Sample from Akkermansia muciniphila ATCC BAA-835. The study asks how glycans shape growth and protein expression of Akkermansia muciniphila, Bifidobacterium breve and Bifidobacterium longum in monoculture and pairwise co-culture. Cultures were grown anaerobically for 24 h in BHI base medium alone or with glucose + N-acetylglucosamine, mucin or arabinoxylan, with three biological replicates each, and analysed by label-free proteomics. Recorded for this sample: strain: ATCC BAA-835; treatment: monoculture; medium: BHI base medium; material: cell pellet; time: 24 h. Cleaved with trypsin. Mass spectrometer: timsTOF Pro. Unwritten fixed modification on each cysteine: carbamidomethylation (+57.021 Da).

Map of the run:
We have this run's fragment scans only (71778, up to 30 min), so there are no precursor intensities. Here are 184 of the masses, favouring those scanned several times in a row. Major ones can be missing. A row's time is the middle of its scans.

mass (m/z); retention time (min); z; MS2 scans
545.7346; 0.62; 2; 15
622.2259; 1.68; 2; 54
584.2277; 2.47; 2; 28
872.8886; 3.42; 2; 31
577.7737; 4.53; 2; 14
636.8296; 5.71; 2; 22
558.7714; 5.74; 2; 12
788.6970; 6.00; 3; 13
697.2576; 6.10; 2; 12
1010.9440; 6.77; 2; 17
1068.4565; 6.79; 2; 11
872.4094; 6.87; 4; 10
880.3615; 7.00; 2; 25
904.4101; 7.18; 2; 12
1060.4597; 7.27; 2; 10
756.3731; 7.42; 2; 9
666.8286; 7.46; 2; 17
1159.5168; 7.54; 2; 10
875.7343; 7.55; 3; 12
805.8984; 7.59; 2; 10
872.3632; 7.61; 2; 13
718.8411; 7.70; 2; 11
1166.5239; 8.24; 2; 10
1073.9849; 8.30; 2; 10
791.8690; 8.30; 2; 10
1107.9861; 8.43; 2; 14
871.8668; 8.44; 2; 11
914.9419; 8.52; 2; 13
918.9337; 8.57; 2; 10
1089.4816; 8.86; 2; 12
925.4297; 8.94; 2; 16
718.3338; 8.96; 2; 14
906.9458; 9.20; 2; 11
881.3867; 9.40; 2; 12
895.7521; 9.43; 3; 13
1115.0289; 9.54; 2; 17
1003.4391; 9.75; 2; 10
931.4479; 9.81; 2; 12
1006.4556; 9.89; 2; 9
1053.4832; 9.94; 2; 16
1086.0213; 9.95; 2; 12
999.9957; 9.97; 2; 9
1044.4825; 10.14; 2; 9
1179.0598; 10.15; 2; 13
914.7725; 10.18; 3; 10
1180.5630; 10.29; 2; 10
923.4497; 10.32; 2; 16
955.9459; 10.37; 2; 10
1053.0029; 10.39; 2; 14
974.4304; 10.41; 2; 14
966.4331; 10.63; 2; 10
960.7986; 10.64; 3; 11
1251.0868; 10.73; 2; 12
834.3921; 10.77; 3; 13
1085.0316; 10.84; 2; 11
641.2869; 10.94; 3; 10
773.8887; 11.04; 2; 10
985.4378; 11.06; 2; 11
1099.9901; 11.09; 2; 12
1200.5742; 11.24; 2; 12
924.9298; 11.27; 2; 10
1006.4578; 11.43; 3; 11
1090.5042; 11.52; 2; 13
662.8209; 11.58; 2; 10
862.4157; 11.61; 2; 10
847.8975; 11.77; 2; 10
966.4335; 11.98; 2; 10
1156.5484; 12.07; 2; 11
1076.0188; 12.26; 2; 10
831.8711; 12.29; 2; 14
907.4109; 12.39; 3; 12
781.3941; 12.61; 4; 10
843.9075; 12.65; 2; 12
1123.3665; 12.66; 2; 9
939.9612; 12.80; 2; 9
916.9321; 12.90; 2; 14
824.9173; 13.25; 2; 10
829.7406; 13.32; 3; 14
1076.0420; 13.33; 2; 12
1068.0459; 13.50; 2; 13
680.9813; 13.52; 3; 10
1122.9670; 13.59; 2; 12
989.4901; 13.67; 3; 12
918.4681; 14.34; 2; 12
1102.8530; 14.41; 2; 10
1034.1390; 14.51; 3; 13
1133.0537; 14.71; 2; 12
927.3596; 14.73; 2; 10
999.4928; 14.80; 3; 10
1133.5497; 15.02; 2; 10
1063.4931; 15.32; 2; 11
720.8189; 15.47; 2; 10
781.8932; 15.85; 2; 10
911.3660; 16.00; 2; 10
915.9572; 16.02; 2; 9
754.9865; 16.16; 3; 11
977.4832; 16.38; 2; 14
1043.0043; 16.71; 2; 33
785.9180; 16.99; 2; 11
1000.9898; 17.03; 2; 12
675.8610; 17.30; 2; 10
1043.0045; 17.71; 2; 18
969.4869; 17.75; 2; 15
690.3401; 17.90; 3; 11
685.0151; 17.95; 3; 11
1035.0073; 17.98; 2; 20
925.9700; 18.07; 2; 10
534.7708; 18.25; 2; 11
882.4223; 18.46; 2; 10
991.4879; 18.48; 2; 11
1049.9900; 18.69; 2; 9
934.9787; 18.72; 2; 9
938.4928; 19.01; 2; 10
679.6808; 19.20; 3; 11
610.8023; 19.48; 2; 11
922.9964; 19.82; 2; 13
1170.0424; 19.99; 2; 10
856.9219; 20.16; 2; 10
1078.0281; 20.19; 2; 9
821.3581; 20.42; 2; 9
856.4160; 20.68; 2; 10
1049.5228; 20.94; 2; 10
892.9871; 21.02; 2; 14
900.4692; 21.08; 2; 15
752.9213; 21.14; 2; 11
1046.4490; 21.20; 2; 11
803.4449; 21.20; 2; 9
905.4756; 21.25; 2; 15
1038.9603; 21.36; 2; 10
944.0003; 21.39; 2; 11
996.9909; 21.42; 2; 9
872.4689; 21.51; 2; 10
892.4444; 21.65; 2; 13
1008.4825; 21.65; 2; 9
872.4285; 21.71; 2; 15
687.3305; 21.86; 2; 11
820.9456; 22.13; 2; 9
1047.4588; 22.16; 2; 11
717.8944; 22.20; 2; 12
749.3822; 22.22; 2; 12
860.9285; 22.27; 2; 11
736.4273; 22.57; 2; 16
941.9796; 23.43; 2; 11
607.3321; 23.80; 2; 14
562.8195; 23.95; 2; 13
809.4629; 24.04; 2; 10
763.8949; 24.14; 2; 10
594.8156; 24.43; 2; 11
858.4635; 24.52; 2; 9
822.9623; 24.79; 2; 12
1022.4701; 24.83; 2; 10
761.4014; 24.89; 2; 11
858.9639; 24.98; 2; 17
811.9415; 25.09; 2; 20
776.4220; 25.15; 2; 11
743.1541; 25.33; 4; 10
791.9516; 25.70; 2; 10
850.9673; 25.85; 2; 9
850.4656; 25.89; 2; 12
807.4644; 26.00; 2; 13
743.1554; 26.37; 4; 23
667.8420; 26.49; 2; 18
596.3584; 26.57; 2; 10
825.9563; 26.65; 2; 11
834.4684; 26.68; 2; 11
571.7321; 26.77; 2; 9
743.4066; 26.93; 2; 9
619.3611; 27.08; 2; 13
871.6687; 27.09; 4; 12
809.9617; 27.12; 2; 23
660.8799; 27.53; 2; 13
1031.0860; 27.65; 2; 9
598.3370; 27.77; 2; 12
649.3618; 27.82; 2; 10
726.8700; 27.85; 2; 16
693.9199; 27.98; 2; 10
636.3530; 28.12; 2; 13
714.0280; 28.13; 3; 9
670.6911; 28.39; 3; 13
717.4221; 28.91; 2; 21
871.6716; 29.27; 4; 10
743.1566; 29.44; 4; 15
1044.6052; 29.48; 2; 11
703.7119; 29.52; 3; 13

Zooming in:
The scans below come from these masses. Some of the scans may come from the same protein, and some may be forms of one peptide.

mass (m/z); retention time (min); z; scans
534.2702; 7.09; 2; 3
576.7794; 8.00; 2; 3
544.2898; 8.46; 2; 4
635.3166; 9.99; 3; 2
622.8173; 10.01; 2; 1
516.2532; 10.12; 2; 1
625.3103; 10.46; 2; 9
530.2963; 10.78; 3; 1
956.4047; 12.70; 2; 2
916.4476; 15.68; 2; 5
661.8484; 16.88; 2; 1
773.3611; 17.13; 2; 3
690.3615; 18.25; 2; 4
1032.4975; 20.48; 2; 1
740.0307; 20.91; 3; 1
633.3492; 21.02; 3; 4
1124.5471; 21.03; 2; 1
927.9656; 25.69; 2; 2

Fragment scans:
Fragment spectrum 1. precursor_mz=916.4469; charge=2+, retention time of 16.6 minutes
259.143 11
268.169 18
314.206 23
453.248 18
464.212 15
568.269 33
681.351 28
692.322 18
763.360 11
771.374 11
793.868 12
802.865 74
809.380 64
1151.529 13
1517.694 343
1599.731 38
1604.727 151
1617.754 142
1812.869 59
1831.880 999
Top candidate: TLHTDLSDSLCEATLR
Conf.: more likely than not, 75%
Alternative assignments: TLHTDLSDGLCETTLR - less likely, 10%
More than one sequence is compatible with the scan.
Protein: Iron-containing alcohol dehydrogenase (Amuc_1566, B2ULK0), if the peptide is right
Assigned peaks, assuming the first: 1151.529 [y10], 1617.754 [y14], 809.380 [y14^2], 453.248 [b4], 568.269 [b5], 681.351 [b6], 1599.731 [y14-H2O], 1831.880 [prec]
Another precursor seems to contribute: IISPGIDM(+15.99)PGAAVEMEGK, 2+, precursor 915.95. Ions: 314.206 [b3], 464.212 [y4], 692.322 [y6], 763.360 [y7], 1517.694 [y15], 1604.727 [y16]

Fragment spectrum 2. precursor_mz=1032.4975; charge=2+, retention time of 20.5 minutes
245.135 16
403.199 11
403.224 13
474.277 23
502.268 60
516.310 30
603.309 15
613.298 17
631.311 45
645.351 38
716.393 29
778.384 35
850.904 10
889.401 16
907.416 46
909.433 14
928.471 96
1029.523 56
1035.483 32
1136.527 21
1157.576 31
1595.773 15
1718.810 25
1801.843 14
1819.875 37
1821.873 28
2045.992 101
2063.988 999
Top candidate: LMTGVEFEQTPDAELLDR
Conf.: almost certain, 99%
Protein: P-type Ca(2+) transporter (Amuc_0218, B2UMB2)
Assigned peaks: 403.224 [y3], 516.310 [y4], 645.351 [y5], 716.393 [y6], 928.471 [y8], 1029.523 [y9], 1157.576 [y10], 1718.810 [y15], 1819.875 [y16], 245.135 [b2], 403.199 [b4], 502.268 [b5], 631.311 [b6], 778.384 [b7], 907.416 [b8], 1035.483 [b9], 1136.527 [b10], 850.904 [y15-H2O^2], 1801.843 [y16-H2O], 613.298 [b6-H2O], 889.401 [b8-H2O], 474.277 [a5], 2063.988 [prec]

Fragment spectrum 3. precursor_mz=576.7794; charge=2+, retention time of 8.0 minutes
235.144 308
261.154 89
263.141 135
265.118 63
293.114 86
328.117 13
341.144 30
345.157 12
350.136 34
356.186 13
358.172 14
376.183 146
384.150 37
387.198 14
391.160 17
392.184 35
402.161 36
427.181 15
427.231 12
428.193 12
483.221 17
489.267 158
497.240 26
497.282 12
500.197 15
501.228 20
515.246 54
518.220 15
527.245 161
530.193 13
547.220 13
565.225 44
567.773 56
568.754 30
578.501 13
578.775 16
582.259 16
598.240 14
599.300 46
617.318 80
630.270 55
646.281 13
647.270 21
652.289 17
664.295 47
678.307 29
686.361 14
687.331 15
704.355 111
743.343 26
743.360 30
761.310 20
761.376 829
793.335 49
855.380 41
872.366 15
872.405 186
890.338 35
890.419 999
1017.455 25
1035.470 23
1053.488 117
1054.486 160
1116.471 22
Top candidate: VYEGSQIDNK
Conf.: almost certain, 99%
Protein: P-type Ca(2+) transporter (Amuc_0218, B2UMB2)
Assigned peaks: 261.154 [y2], 376.183 [y3], 489.267 [y4], 617.318 [y5], 704.355 [y6], 761.376 [y7], 890.419 [y8], 1053.488 [y9], 527.245 [y9^2], 263.141 [b2], 392.184 [b3], 664.295 [b6], 358.172 [y3-H2O], 687.331 [y6-NH3], 743.360 [y7-H2O], 872.405 [y8-H2O], 1035.470 [y9-H2O], 518.220 [b5-H2O], 646.281 [b6-H2O], 647.270 [b6-NH3], 235.144 [a2], 567.773 [prec-H2O^2], 265.118 [int(YE-CO)], 293.114 [int(YE)], 350.136 [int(YEG)], 402.161 [int(EGSQ)]

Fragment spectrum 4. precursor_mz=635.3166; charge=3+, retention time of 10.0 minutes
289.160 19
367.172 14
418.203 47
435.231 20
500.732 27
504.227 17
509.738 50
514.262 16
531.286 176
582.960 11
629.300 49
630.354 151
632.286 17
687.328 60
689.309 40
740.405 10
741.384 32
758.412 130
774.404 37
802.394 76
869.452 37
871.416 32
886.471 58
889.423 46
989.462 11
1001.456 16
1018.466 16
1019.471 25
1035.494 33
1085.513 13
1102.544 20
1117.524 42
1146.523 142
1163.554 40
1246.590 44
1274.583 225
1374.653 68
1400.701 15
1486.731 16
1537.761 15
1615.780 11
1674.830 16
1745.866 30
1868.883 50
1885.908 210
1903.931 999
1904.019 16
Top candidate: SAAHHQGLSEQQVLENR
Conf.: almost certain, 99%
Protein: P-type Ca(2+) transporter (Amuc_0218, B2UMB2)
Assigned peaks: 289.160 [y2], 418.203 [y3], 531.286 [y4], 630.354 [y5], 758.412 [y6], 886.471 [y7], 1102.544 [y9], 1400.701 [y12], 1537.761 [y13], 1674.830 [y14], 1745.866 [y15], 367.172 [b4], 504.227 [b5], 632.286 [b6], 689.309 [b7], 802.394 [b8], 889.423 [b9], 1018.466 [b10], 509.738 [b10^2], 1146.523 [b11], 1274.583 [b12], 687.328 [b13^2], 1486.731 [b14], 1615.780 [b15], 514.262 [y4-NH3], 740.405 [y6-H2O], 741.384 [y6-NH3], 869.452 [y7-NH3], 1085.513 [y9-NH3], 871.416 [b9-H2O], 500.732 [b10-H2O^2], 1246.590 [a12], 1903.931 [prec]

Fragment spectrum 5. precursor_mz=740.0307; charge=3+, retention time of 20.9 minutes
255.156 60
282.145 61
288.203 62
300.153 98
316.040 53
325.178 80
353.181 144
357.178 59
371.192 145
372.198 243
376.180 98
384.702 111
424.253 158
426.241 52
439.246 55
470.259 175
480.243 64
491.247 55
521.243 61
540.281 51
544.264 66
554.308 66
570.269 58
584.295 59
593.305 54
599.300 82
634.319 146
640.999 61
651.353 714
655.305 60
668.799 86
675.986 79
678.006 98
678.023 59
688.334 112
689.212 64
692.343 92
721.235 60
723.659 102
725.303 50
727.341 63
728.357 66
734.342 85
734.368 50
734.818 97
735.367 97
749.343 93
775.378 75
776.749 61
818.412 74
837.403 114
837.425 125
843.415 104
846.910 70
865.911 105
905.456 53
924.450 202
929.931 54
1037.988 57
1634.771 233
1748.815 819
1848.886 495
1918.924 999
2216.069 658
Top candidate: EGIAVNSTAFLDYADPEHIR
Conf.: highly likely, 90%
Protein: P-type Ca(2+) transporter (Amuc_0218, B2UMB2)
Assigned peaks: 288.203 [y2], 554.308 [y4], 651.353 [y5], 837.425 [y7], 688.334 [y11^2], 1634.771 [y14], 1748.815 [y15], 924.450 [y16^2], 1918.924 [y17], 678.006 [y18^3], 300.153 [b3], 371.192 [b4], 470.259 [b5], 584.295 [b6], 843.415 [b9], 634.319 [y5-NH3], 749.343 [y6-NH3], 865.911 [y15-H2O^2], 282.145 [b3-H2O], 353.181 [b4-H2O], 734.368 [prec-NH3^3]

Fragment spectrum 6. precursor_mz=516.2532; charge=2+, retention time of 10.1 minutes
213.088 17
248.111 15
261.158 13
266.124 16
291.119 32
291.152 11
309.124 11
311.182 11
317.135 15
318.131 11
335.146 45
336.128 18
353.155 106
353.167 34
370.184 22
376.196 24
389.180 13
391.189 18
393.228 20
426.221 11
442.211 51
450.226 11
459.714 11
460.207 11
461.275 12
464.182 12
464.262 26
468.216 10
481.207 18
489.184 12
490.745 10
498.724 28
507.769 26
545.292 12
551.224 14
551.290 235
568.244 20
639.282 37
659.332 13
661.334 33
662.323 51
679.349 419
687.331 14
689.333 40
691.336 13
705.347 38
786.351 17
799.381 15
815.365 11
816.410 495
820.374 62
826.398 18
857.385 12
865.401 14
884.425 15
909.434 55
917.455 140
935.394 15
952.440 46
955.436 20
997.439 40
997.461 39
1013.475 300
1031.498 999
Top candidate: NTHQSAFAR
Conf.: almost certain, 99%
Protein: P-type Ca(2+) transporter (Amuc_0218, B2UMB2)
Assigned peaks: 393.228 [y3], 464.262 [y4], 551.290 [y5], 679.349 [y6], 816.410 [y7], 917.455 [y8], 353.155 [b3], 481.207 [b4], 568.244 [b5], 639.282 [b6], 786.351 [b7], 857.385 [b8], 376.196 [y3-NH3], 661.334 [y6-H2O], 662.323 [y6-NH3], 799.381 [y7-NH3], 450.226 [y8-H2O^2], 335.146 [b3-H2O], 336.128 [b3-NH3], 464.182 [b4-NH3], 551.224 [b5-NH3], 1031.498 [prec], 266.124 [int(HQ)]

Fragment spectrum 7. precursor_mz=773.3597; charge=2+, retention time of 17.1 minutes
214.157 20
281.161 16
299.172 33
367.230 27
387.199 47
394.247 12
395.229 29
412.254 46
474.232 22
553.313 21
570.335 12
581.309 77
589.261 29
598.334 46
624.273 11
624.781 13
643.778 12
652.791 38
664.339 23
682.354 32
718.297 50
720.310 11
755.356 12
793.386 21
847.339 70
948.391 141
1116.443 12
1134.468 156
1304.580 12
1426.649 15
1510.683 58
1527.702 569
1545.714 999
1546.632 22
Top candidate: QIGLWTEEDSPDR
Conf.: almost certain, 99%
Protein: P-type Ca(2+) transporter (Amuc_0218, B2UMB2)
Assigned peaks: 387.199 [y3], 474.232 [y4], 589.261 [y5], 718.297 [y6], 847.339 [y7], 948.391 [y8], 1134.468 [y9], 624.273 [y10^2], 1304.580 [y11], 652.791 [y11^2], 299.172 [b3], 412.254 [b4], 598.334 [b5], 1116.443 [y9-H2O], 643.778 [y11-H2O^2], 281.161 [b3-H2O], 394.247 [b4-H2O], 395.229 [b4-NH3], 581.309 [b5-NH3], 682.354 [b6-NH3], 214.157 [a2], 1545.714 [prec]

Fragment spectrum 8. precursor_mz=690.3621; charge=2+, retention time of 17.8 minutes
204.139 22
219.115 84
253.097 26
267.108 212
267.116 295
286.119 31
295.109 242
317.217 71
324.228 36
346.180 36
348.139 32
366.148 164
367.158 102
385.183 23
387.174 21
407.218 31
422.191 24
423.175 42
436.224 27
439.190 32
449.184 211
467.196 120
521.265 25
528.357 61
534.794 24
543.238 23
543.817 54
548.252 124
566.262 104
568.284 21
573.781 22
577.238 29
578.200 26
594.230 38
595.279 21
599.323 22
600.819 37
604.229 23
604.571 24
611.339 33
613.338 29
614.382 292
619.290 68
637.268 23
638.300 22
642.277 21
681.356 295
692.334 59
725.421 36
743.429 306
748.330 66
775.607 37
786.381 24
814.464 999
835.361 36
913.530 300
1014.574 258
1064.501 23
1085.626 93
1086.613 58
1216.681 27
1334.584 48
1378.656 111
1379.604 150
Top candidate: YMATVAESPLLGK
Conf.: almost certain, 99%
Protein: P-type Ca(2+) transporter (Amuc_0218, B2UMB2)
Assigned peaks: 317.217 [y3], 614.382 [y6], 743.429 [y7], 814.464 [y8], 913.530 [y9], 1014.574 [y10], 1085.626 [y11], 1216.681 [y12], 295.109 [b2], 366.148 [b3], 467.196 [b4], 566.262 [b5], 725.421 [y7-H2O], 534.794 [y11-NH3^2], 348.139 [b3-H2O], 449.184 [b4-H2O], 548.252 [b5-H2O], 619.290 [b6-H2O], 748.330 [b7-H2O], 835.361 [b8-H2O], 267.116 [a2], 681.356 [prec-H2O^2], 324.228 [int(PLL)]

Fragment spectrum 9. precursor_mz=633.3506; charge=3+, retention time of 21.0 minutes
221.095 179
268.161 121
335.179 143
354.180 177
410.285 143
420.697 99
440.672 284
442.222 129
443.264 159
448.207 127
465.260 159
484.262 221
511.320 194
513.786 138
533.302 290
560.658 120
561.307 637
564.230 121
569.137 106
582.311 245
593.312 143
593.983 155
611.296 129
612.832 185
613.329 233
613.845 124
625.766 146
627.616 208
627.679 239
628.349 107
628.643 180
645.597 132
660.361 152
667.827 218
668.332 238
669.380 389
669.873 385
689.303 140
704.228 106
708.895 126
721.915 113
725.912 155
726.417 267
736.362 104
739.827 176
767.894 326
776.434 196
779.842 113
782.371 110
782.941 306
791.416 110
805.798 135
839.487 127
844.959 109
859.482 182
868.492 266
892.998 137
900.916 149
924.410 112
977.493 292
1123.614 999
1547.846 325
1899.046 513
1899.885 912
Top candidate: YGINILTPPEKEPLWK
Conf.: almost certain, 99%
Protein: P-type Ca(2+) transporter (Amuc_0218, B2UMB2)
Assigned peaks: 465.260 [y7^2], 513.786 [y8^2], 1123.614 [y9], 612.832 [y10^2], 669.380 [y11^2], 725.912 [y12^2], 782.941 [y13^2], 839.487 [y14^2], 221.095 [b2], 561.307 [b5], 613.845 [b11^2], 859.482 [y15-NH3^2], 1547.846 [b14-H2O], 627.679 [prec-NH3^3], 613.329 [y10^2 iso1], 726.417 [y12^2 iso1]

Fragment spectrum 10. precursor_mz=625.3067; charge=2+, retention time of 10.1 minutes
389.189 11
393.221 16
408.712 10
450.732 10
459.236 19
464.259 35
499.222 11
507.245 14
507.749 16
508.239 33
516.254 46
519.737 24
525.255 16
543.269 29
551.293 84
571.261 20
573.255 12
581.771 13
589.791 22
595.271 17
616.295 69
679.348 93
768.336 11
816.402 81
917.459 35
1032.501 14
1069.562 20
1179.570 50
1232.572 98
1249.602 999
Against scan 6, the neutral mass is about 218.11 Da heavier. Shared peaks include scan 6's y3, y4, y5, y6, y7 and y8. Moved by the same mass: scan 6's b3 to 571.261 (b5 here).
Top candidate: AFNTHQSAFAR
Conf.: almost certain, 99%
Protein: P-type Ca(2+) transporter (Amuc_0218, B2UMB2)
Assigned peaks: 393.221 [y3], 464.259 [y4], 551.293 [y5], 679.348 [y6], 816.402 [y7], 408.712 [y7^2], 917.459 [y8], 459.236 [y8^2], 516.254 [y9^2], 589.791 [y10^2], 571.261 [b5], 507.245 [y9-H2O^2], 507.749 [y9-NH3^2], 768.336 [b7-H2O], 543.269 [a5], 616.295 [prec-H2O^2], 1249.602 [prec]

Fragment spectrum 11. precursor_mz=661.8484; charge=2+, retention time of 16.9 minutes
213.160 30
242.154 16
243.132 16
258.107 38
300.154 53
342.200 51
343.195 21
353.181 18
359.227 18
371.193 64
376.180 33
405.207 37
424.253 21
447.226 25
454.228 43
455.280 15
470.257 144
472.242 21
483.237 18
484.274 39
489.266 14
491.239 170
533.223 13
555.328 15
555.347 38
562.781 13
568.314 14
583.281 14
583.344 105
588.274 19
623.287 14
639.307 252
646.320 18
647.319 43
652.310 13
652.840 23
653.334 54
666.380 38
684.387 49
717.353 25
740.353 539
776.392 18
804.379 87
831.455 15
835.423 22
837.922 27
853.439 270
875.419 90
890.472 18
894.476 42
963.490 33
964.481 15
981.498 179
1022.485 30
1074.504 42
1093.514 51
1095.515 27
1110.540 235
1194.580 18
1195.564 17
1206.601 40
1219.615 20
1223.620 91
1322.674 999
Top candidate: VLEQLTFSTER
Conf.: almost certain, 99%
Protein: P-type Ca(2+) transporter (Amuc_0218, B2UMB2)
Assigned peaks: 405.207 [y3], 639.307 [y5], 740.353 [y6], 853.439 [y7], 981.498 [y8], 1110.540 [y9], 1223.620 [y10], 213.160 [b2], 342.200 [b3], 470.257 [b4], 583.344 [b5], 684.387 [b6], 831.455 [b7], 835.423 [y7-H2O], 963.490 [y8-H2O], 964.481 [y8-NH3], 1093.514 [y9-NH3], 1206.601 [y10-NH3], 666.380 [b6-H2O], 555.347 [a5], 652.840 [prec-H2O^2], 653.334 [prec-NH3^2], 243.132 [int(LE)], 258.107 [int(EQ)], 353.181 [int(LEQ-H2O)], 371.193 [int(LEQ)], 472.242 [int(EQLT)], 484.274 [int(LEQL)]
Another precursor seems to contribute: KVDGFTWIGDGK, 2+, precursor 661.84. Ions: 343.195 [b3], 376.180 [y4], 489.266 [y5], 776.392 [y7], 1194.580 [y11]

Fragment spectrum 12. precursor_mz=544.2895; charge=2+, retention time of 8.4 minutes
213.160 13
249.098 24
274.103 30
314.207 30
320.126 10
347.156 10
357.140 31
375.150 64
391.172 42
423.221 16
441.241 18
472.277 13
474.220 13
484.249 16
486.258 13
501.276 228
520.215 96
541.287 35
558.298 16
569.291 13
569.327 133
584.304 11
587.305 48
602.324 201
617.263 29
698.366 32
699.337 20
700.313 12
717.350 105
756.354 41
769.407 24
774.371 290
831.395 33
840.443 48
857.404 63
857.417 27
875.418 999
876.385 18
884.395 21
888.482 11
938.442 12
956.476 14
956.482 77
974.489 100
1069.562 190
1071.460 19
Top candidate: IVTGDTPGTAR
Conf.: almost certain, 99%
Protein: P-type Ca(2+) transporter (Amuc_0218, B2UMB2)
Assigned peaks: 501.276 [y5], 602.324 [y6], 717.350 [y7], 774.371 [y8], 875.418 [y9], 974.489 [y10], 213.160 [b2], 314.207 [b3], 486.258 [b5], 587.305 [b6], 484.249 [y5-NH3], 699.337 [y7-H2O], 756.354 [y8-H2O], 857.417 [y9-H2O], 956.482 [y10-H2O], 569.291 [b6-H2O], 274.103 [int(TGD)], 375.150 [int(TGDT)]

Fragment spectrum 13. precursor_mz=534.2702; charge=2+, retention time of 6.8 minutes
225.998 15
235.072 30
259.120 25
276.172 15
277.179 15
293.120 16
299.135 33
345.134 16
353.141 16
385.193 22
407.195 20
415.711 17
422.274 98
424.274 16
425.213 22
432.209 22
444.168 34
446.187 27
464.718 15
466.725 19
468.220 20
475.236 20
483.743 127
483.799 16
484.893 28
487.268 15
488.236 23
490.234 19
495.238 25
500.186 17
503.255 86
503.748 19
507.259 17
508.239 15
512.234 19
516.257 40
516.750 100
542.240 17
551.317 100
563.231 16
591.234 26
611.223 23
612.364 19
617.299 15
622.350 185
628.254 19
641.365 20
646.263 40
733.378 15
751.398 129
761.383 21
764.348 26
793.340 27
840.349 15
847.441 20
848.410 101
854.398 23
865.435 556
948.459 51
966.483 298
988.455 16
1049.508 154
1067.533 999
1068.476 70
Top candidate: TTNEAEFKK
Conf.: almost certain, 99%
Protein: P-type Ca(2+) transporter (Amuc_0218, B2UMB2)
Assigned peaks: 422.274 [y3], 551.317 [y4], 622.350 [y5], 751.398 [y6], 865.435 [y7], 966.483 [y8], 483.743 [y8^2], 446.187 [b4], 646.263 [b6], 793.340 [b7], 733.378 [y6-H2O], 848.410 [y7-NH3], 948.459 [y8-H2O], 475.236 [y8-NH3^2], 299.135 [b3-H2O], 628.254 [b6-H2O], 1067.533 [prec], 444.168 [int(NEAE)]

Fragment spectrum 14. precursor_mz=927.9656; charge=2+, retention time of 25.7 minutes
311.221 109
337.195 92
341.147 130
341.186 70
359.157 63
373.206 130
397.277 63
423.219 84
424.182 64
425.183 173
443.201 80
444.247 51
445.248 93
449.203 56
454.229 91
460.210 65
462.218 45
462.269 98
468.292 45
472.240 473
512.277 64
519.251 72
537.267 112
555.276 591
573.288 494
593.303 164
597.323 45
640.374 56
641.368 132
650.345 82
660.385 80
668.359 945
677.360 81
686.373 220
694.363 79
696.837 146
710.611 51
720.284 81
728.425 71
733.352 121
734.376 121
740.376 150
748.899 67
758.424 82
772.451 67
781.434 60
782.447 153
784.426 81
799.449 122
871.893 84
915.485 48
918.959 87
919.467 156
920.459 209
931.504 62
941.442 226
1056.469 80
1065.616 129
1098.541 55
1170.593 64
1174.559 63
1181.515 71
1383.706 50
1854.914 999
Top candidate: EASAITILDNSFMSISR
Conf.: almost certain, 99%
Protein: P-type Ca(2+) transporter (Amuc_0218, B2UMB2)
Assigned peaks: 462.269 [y4], 593.303 [y5], 740.376 [y6], 941.442 [y8], 1056.469 [y9], 1383.706 [y12], 748.899 [y13^2], 784.426 [y14^2], 359.157 [b4], 472.240 [b5], 573.288 [b6], 686.373 [b7], 799.449 [b8], 445.248 [y4-NH3], 462.218 [y8-H2O^2], 341.147 [b4-H2O], 454.229 [b5-H2O], 555.276 [b6-H2O], 668.359 [b7-H2O], 781.434 [b8-H2O], 1098.541 [b11-NH3], 444.247 [a5], 918.959 [prec-H2O^2], 919.467 [prec-NH3^2], 373.206 [int(SAIT)]

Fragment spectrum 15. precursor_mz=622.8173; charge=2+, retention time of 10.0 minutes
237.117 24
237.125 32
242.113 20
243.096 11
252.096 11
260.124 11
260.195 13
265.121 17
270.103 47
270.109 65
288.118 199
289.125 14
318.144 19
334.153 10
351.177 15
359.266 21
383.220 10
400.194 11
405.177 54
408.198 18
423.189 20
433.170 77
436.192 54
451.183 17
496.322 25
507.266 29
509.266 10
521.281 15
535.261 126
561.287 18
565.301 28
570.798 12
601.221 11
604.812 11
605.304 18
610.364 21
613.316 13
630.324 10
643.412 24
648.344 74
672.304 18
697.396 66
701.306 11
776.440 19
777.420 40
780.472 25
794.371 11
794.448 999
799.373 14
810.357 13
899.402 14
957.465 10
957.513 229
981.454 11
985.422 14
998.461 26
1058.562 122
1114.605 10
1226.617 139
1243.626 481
Top candidate: DATYPSNHVLK
Conf.: almost certain, 99%
Protein: P-type Ca(2+) transporter (Amuc_0218, B2UMB2)
Assigned peaks: 260.195 [y2], 359.266 [y3], 496.322 [y4], 610.364 [y5], 697.396 [y6], 794.448 [y7], 957.513 [y8], 1058.562 [y9], 565.301 [y10^2], 288.118 [b3], 451.183 [b4], 776.440 [y7-H2O], 777.420 [y7-NH3], 270.109 [b3-H2O], 433.170 [b4-H2O], 260.124 [a3], 423.189 [a4], 351.177 [int(NHV)], 436.192 [int(PSNH)], 535.261 [int(PSNHV)], 648.344 [int(PSNHVL)]
Another precursor seems to contribute: EGNYHVQAVVK, 2+, precursor 622.32. Ions: 643.412 [y6], 780.472 [y7], 899.402 [b8], 998.461 [b9]

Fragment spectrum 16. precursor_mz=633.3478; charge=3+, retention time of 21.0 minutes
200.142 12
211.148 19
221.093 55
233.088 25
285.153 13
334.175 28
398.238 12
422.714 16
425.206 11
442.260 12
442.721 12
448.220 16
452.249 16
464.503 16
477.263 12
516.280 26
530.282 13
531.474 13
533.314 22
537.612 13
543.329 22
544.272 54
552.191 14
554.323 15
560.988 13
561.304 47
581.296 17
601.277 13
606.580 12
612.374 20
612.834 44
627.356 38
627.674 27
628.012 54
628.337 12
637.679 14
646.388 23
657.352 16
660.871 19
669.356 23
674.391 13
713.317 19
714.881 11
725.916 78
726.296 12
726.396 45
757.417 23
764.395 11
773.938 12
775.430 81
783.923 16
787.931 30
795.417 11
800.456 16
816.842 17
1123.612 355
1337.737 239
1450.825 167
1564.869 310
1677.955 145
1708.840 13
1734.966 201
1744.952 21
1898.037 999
Same precursor as scan 9 and at about the same time. The peaks in common include scan 9's b2, b5, y9, y10^2 and y12^2.
Top candidate: YGINILTPPEKEPLWK
Conf.: almost certain, 99%
Protein: P-type Ca(2+) transporter (Amuc_0218, B2UMB2)
Assigned peaks: 543.329 [y4], 800.456 [y6], 1123.612 [y9], 612.834 [y10^2], 1337.737 [y11], 1450.825 [y12], 725.916 [y12^2], 1564.869 [y13], 1677.955 [y14], 1734.966 [y15], 221.093 [b2], 334.175 [b3], 448.220 [b4], 561.304 [b5], 674.391 [b6], 775.430 [b7], 660.871 [y11-NH3^2], 773.938 [y13-H2O^2], 544.272 [b5-NH3], 657.352 [b6-NH3], 757.417 [b7-H2O], 669.356 [b12-H2O^2], 646.388 [a6], 627.356 [prec-H2O^3], 627.674 [prec-NH3^3], 1898.037 [prec], 285.153 [int(GIN)], 398.238 [int(GINI)], 452.249 [int(PPEK)], 628.012 [prec-NH3^3 iso1]

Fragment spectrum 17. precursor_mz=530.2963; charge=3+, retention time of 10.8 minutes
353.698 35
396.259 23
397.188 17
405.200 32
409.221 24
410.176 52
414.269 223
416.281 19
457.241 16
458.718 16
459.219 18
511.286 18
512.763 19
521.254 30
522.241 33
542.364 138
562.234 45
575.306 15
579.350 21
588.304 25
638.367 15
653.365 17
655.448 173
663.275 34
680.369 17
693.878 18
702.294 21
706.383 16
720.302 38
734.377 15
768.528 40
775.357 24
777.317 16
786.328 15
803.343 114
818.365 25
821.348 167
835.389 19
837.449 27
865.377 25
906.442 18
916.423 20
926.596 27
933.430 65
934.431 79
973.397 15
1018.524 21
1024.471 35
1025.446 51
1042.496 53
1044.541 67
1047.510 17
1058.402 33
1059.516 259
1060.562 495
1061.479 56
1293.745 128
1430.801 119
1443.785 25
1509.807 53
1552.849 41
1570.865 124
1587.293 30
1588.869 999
Top candidate: GTHHETGTLLKPLGK
Conf.: almost certain, 99%
Protein: Iron-containing alcohol dehydrogenase (Amuc_1566, B2ULK0)
Assigned peaks: 414.269 [y4], 542.364 [y5], 655.448 [y6], 768.528 [y7], 926.596 [y9], 1293.745 [y12], 1430.801 [y13], 511.286 [y14^3], 562.234 [b5], 663.275 [b6], 720.302 [b7], 821.348 [b8], 934.431 [b9], 1047.510 [b10], 588.304 [b11^2], 396.259 [y4-H2O], 638.367 [y12-H2O^2], 702.294 [b7-H2O], 803.343 [b8-H2O], 916.423 [b9-H2O], 458.718 [b9-H2O^2], 906.442 [a9], 1588.869 [prec], 459.219 [b9-H2O^2 iso1]

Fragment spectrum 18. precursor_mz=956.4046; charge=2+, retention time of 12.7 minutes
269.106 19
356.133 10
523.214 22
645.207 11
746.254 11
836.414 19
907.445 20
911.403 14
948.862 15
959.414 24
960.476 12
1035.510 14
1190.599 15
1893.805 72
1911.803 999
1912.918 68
Top candidate: MHSCETMGAATVICTDK
Conf.: more likely than not, 80%
Alternative assignments: M(+15.99)HACETMGAATVICTDK - less likely, 5%
More than one sequence is compatible with the scan.
Protein: P-type Ca(2+) transporter (Amuc_0218, B2UMB2), if the peptide is right
Assigned peaks, assuming the first: 523.214 [y4], 836.414 [y7], 907.445 [y8], 1035.510 [y10], 269.106 [b2], 356.133 [b3], 645.207 [b5], 746.254 [b6], 960.476 [y9-H2O], 1911.803 [prec]

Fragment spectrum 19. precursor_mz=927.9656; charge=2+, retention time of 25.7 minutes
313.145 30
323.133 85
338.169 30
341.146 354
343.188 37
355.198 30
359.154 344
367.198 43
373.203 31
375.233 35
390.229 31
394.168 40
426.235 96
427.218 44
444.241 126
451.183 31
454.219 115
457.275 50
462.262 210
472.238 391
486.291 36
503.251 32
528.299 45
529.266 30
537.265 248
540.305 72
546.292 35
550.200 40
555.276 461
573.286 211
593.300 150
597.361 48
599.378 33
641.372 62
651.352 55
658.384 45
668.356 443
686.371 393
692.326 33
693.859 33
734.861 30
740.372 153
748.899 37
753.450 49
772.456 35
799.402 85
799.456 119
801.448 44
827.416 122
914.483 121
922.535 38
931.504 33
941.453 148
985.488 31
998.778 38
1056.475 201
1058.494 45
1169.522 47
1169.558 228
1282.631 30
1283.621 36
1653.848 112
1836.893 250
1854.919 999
Same precursor as scan 14 and at about the same time. Shared peaks include that scan's b7, b8, y4, y5, y6, y8, y9 and y13^2.
Top candidate: EASAITILDNSFMSISR
Conf.: almost certain, 99%
Protein: P-type Ca(2+) transporter (Amuc_0218, B2UMB2)
Assigned peaks: 375.233 [y3], 462.262 [y4], 593.300 [y5], 740.372 [y6], 827.416 [y7], 941.453 [y8], 1056.475 [y9], 1169.558 [y10], 1282.631 [y11], 748.899 [y13^2], 359.154 [b4], 472.238 [b5], 573.286 [b6], 686.371 [b7], 799.456 [b8], 914.483 [b9], 341.146 [b4-H2O], 555.276 [b6-H2O], 668.356 [b7-H2O], 444.241 [a5], 1854.919 [prec]

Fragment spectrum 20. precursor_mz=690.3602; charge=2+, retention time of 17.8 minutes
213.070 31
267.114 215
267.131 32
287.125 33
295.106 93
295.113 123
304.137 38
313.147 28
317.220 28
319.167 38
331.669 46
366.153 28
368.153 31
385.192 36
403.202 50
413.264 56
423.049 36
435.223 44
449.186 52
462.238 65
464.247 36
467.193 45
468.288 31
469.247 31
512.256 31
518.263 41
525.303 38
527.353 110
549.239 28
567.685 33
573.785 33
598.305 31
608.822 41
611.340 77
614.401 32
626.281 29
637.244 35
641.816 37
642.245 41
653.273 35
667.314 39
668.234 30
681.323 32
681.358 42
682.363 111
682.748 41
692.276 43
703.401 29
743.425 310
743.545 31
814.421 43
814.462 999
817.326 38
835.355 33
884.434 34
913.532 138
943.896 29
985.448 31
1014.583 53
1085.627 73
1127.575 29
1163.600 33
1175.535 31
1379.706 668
Same precursor as scan 8 and at about the same time. Shared peaks include scan 8's b3, b4, y3, y7, y8, y9, y10 and y11.
Top candidate: YMATVAESPLLGK
Conf.: highly likely, 90%
Protein: P-type Ca(2+) transporter (Amuc_0218, B2UMB2)
Assigned peaks: 317.220 [y3], 527.353 [y5], 743.425 [y7], 814.462 [y8], 913.532 [y9], 1014.583 [y10], 1085.627 [y11], 608.822 [y12^2], 295.113 [b2], 366.153 [b3], 467.193 [b4], 449.186 [b4-H2O], 835.355 [b8-H2O], 267.114 [a2], 681.358 [prec-H2O^2], 403.202 [int(MATV)]

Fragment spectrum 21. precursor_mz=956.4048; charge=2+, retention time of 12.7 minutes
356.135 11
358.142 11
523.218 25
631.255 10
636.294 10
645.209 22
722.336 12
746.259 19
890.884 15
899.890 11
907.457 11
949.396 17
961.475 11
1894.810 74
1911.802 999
Top candidate: MHSCETMGAATVICTDK
Conf.: highly likely, 85%
Protein: P-type Ca(2+) transporter (Amuc_0218, B2UMB2)
Assigned peaks: 523.218 [y4], 636.294 [y5], 907.457 [y8], 890.884 [y16^2], 356.135 [b3], 645.209 [b5], 746.259 [b6], 961.475 [y9-NH3], 1911.802 [prec]

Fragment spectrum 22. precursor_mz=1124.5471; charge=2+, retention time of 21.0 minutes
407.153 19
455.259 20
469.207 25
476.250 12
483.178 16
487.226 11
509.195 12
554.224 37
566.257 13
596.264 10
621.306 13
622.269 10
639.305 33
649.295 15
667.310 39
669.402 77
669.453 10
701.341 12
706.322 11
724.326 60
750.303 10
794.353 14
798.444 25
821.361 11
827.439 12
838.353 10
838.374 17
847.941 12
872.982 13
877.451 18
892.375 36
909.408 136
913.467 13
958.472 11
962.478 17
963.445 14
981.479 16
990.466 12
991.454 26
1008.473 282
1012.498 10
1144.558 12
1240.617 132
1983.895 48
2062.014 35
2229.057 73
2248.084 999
Top candidate: ADFYGLGNAVPTEDEPGNLIR
Conf.: almost certain, 99%
Protein: P-type Ca(2+) transporter (Amuc_0218, B2UMB2)
Assigned peaks: 669.402 [y6], 798.444 [y7], 913.467 [y8], 1240.617 [y11], 847.941 [y16^2], 2062.014 [y19], 554.224 [b5], 667.310 [b6], 724.326 [b7], 838.374 [b8], 909.408 [b9], 1008.473 [b10], 649.295 [b6-H2O], 706.322 [b7-H2O], 892.375 [b9-NH3], 990.466 [b10-H2O], 991.454 [b10-NH3], 2248.084 [prec]

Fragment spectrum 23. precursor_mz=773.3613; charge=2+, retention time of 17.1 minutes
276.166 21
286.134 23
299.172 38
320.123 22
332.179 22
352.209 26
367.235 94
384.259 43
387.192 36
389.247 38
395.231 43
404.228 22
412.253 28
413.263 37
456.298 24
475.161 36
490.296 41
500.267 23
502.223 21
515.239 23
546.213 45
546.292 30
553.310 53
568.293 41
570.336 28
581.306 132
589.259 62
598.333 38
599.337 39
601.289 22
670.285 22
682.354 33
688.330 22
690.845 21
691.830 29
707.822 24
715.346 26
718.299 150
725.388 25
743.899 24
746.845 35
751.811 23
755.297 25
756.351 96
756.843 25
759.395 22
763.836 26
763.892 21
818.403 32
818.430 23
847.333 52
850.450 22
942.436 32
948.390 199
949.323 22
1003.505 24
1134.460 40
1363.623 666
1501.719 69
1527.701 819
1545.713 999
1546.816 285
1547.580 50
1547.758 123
The same precursor as scan 7 and at about the same time. Shared peaks include scan 7's b4, b5, y3, y5, y6, y7, y8 and y9.
Top candidate: QIGLWTEEDSPDR
Conf.: almost certain, 99%
Protein: P-type Ca(2+) transporter (Amuc_0218, B2UMB2)
Assigned peaks: 387.192 [y3], 589.259 [y5], 718.299 [y6], 847.333 [y7], 948.390 [y8], 1134.460 [y9], 299.172 [b3], 412.253 [b4], 598.333 [b5], 395.231 [b4-NH3], 581.306 [b5-NH3], 682.354 [b6-NH3], 384.259 [a4], 570.336 [a5], 1545.713 [prec]

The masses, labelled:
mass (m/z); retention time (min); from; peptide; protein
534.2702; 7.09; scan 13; TTNEAEFKK; P-type Ca(2+) transporter (B2UMB2)
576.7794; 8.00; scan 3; VYEGSQIDNK; P-type Ca(2+) transporter (B2UMB2)
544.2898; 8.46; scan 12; IVTGDTPGTAR; P-type Ca(2+) transporter (B2UMB2)
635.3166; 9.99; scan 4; SAAHHQGLSEQQVLENR; P-type Ca(2+) transporter (B2UMB2)
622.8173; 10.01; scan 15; DATYPSNHVLK; P-type Ca(2+) transporter (B2UMB2)
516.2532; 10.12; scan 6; NTHQSAFAR; P-type Ca(2+) transporter (B2UMB2)
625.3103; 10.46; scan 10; AFNTHQSAFAR; P-type Ca(2+) transporter (B2UMB2)
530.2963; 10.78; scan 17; GTHHETGTLLKPLGK; Iron-containing alcohol dehydrogenase (B2ULK0)
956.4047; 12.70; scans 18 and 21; MHSCETMGAATVICTDK; P-type Ca(2+) transporter (B2UMB2)
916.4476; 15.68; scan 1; TLHTDLSDSLCEATLR (uncertain); Iron-containing alcohol dehydrogenase (B2ULK0), if the peptide is right
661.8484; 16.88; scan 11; VLEQLTFSTER; P-type Ca(2+) transporter (B2UMB2)
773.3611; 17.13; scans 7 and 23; QIGLWTEEDSPDR; P-type Ca(2+) transporter (B2UMB2)
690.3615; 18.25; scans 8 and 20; YMATVAESPLLGK; P-type Ca(2+) transporter (B2UMB2)
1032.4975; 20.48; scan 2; LMTGVEFEQTPDAELLDR; P-type Ca(2+) transporter (B2UMB2)
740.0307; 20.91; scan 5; EGIAVNSTAFLDYADPEHIR; P-type Ca(2+) transporter (B2UMB2)
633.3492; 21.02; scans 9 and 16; YGINILTPPEKEPLWK; P-type Ca(2+) transporter (B2UMB2)
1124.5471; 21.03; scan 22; ADFYGLGNAVPTEDEPGNLIR; P-type Ca(2+) transporter (B2UMB2)
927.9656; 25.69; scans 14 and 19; EASAITILDNSFMSISR; P-type Ca(2+) transporter (B2UMB2)

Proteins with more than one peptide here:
- Scans 2, 3, 4, 5, 6, 7, 8, 9, 10, 11, 12, 13, 14, 15, 16, 19, 20, 21, 22 and 23: 16 peptides of P-type Ca(2+) transporter (Amuc_0218, B2UMB2). These scans cover residues 3-19, 22-37, 174-193, 218-227, 323-339, 353-393, 423-433, 435-447, 553-563, 568-598, 658-674 and 839-849 of its 918 residues. Scan 18 may belong here too.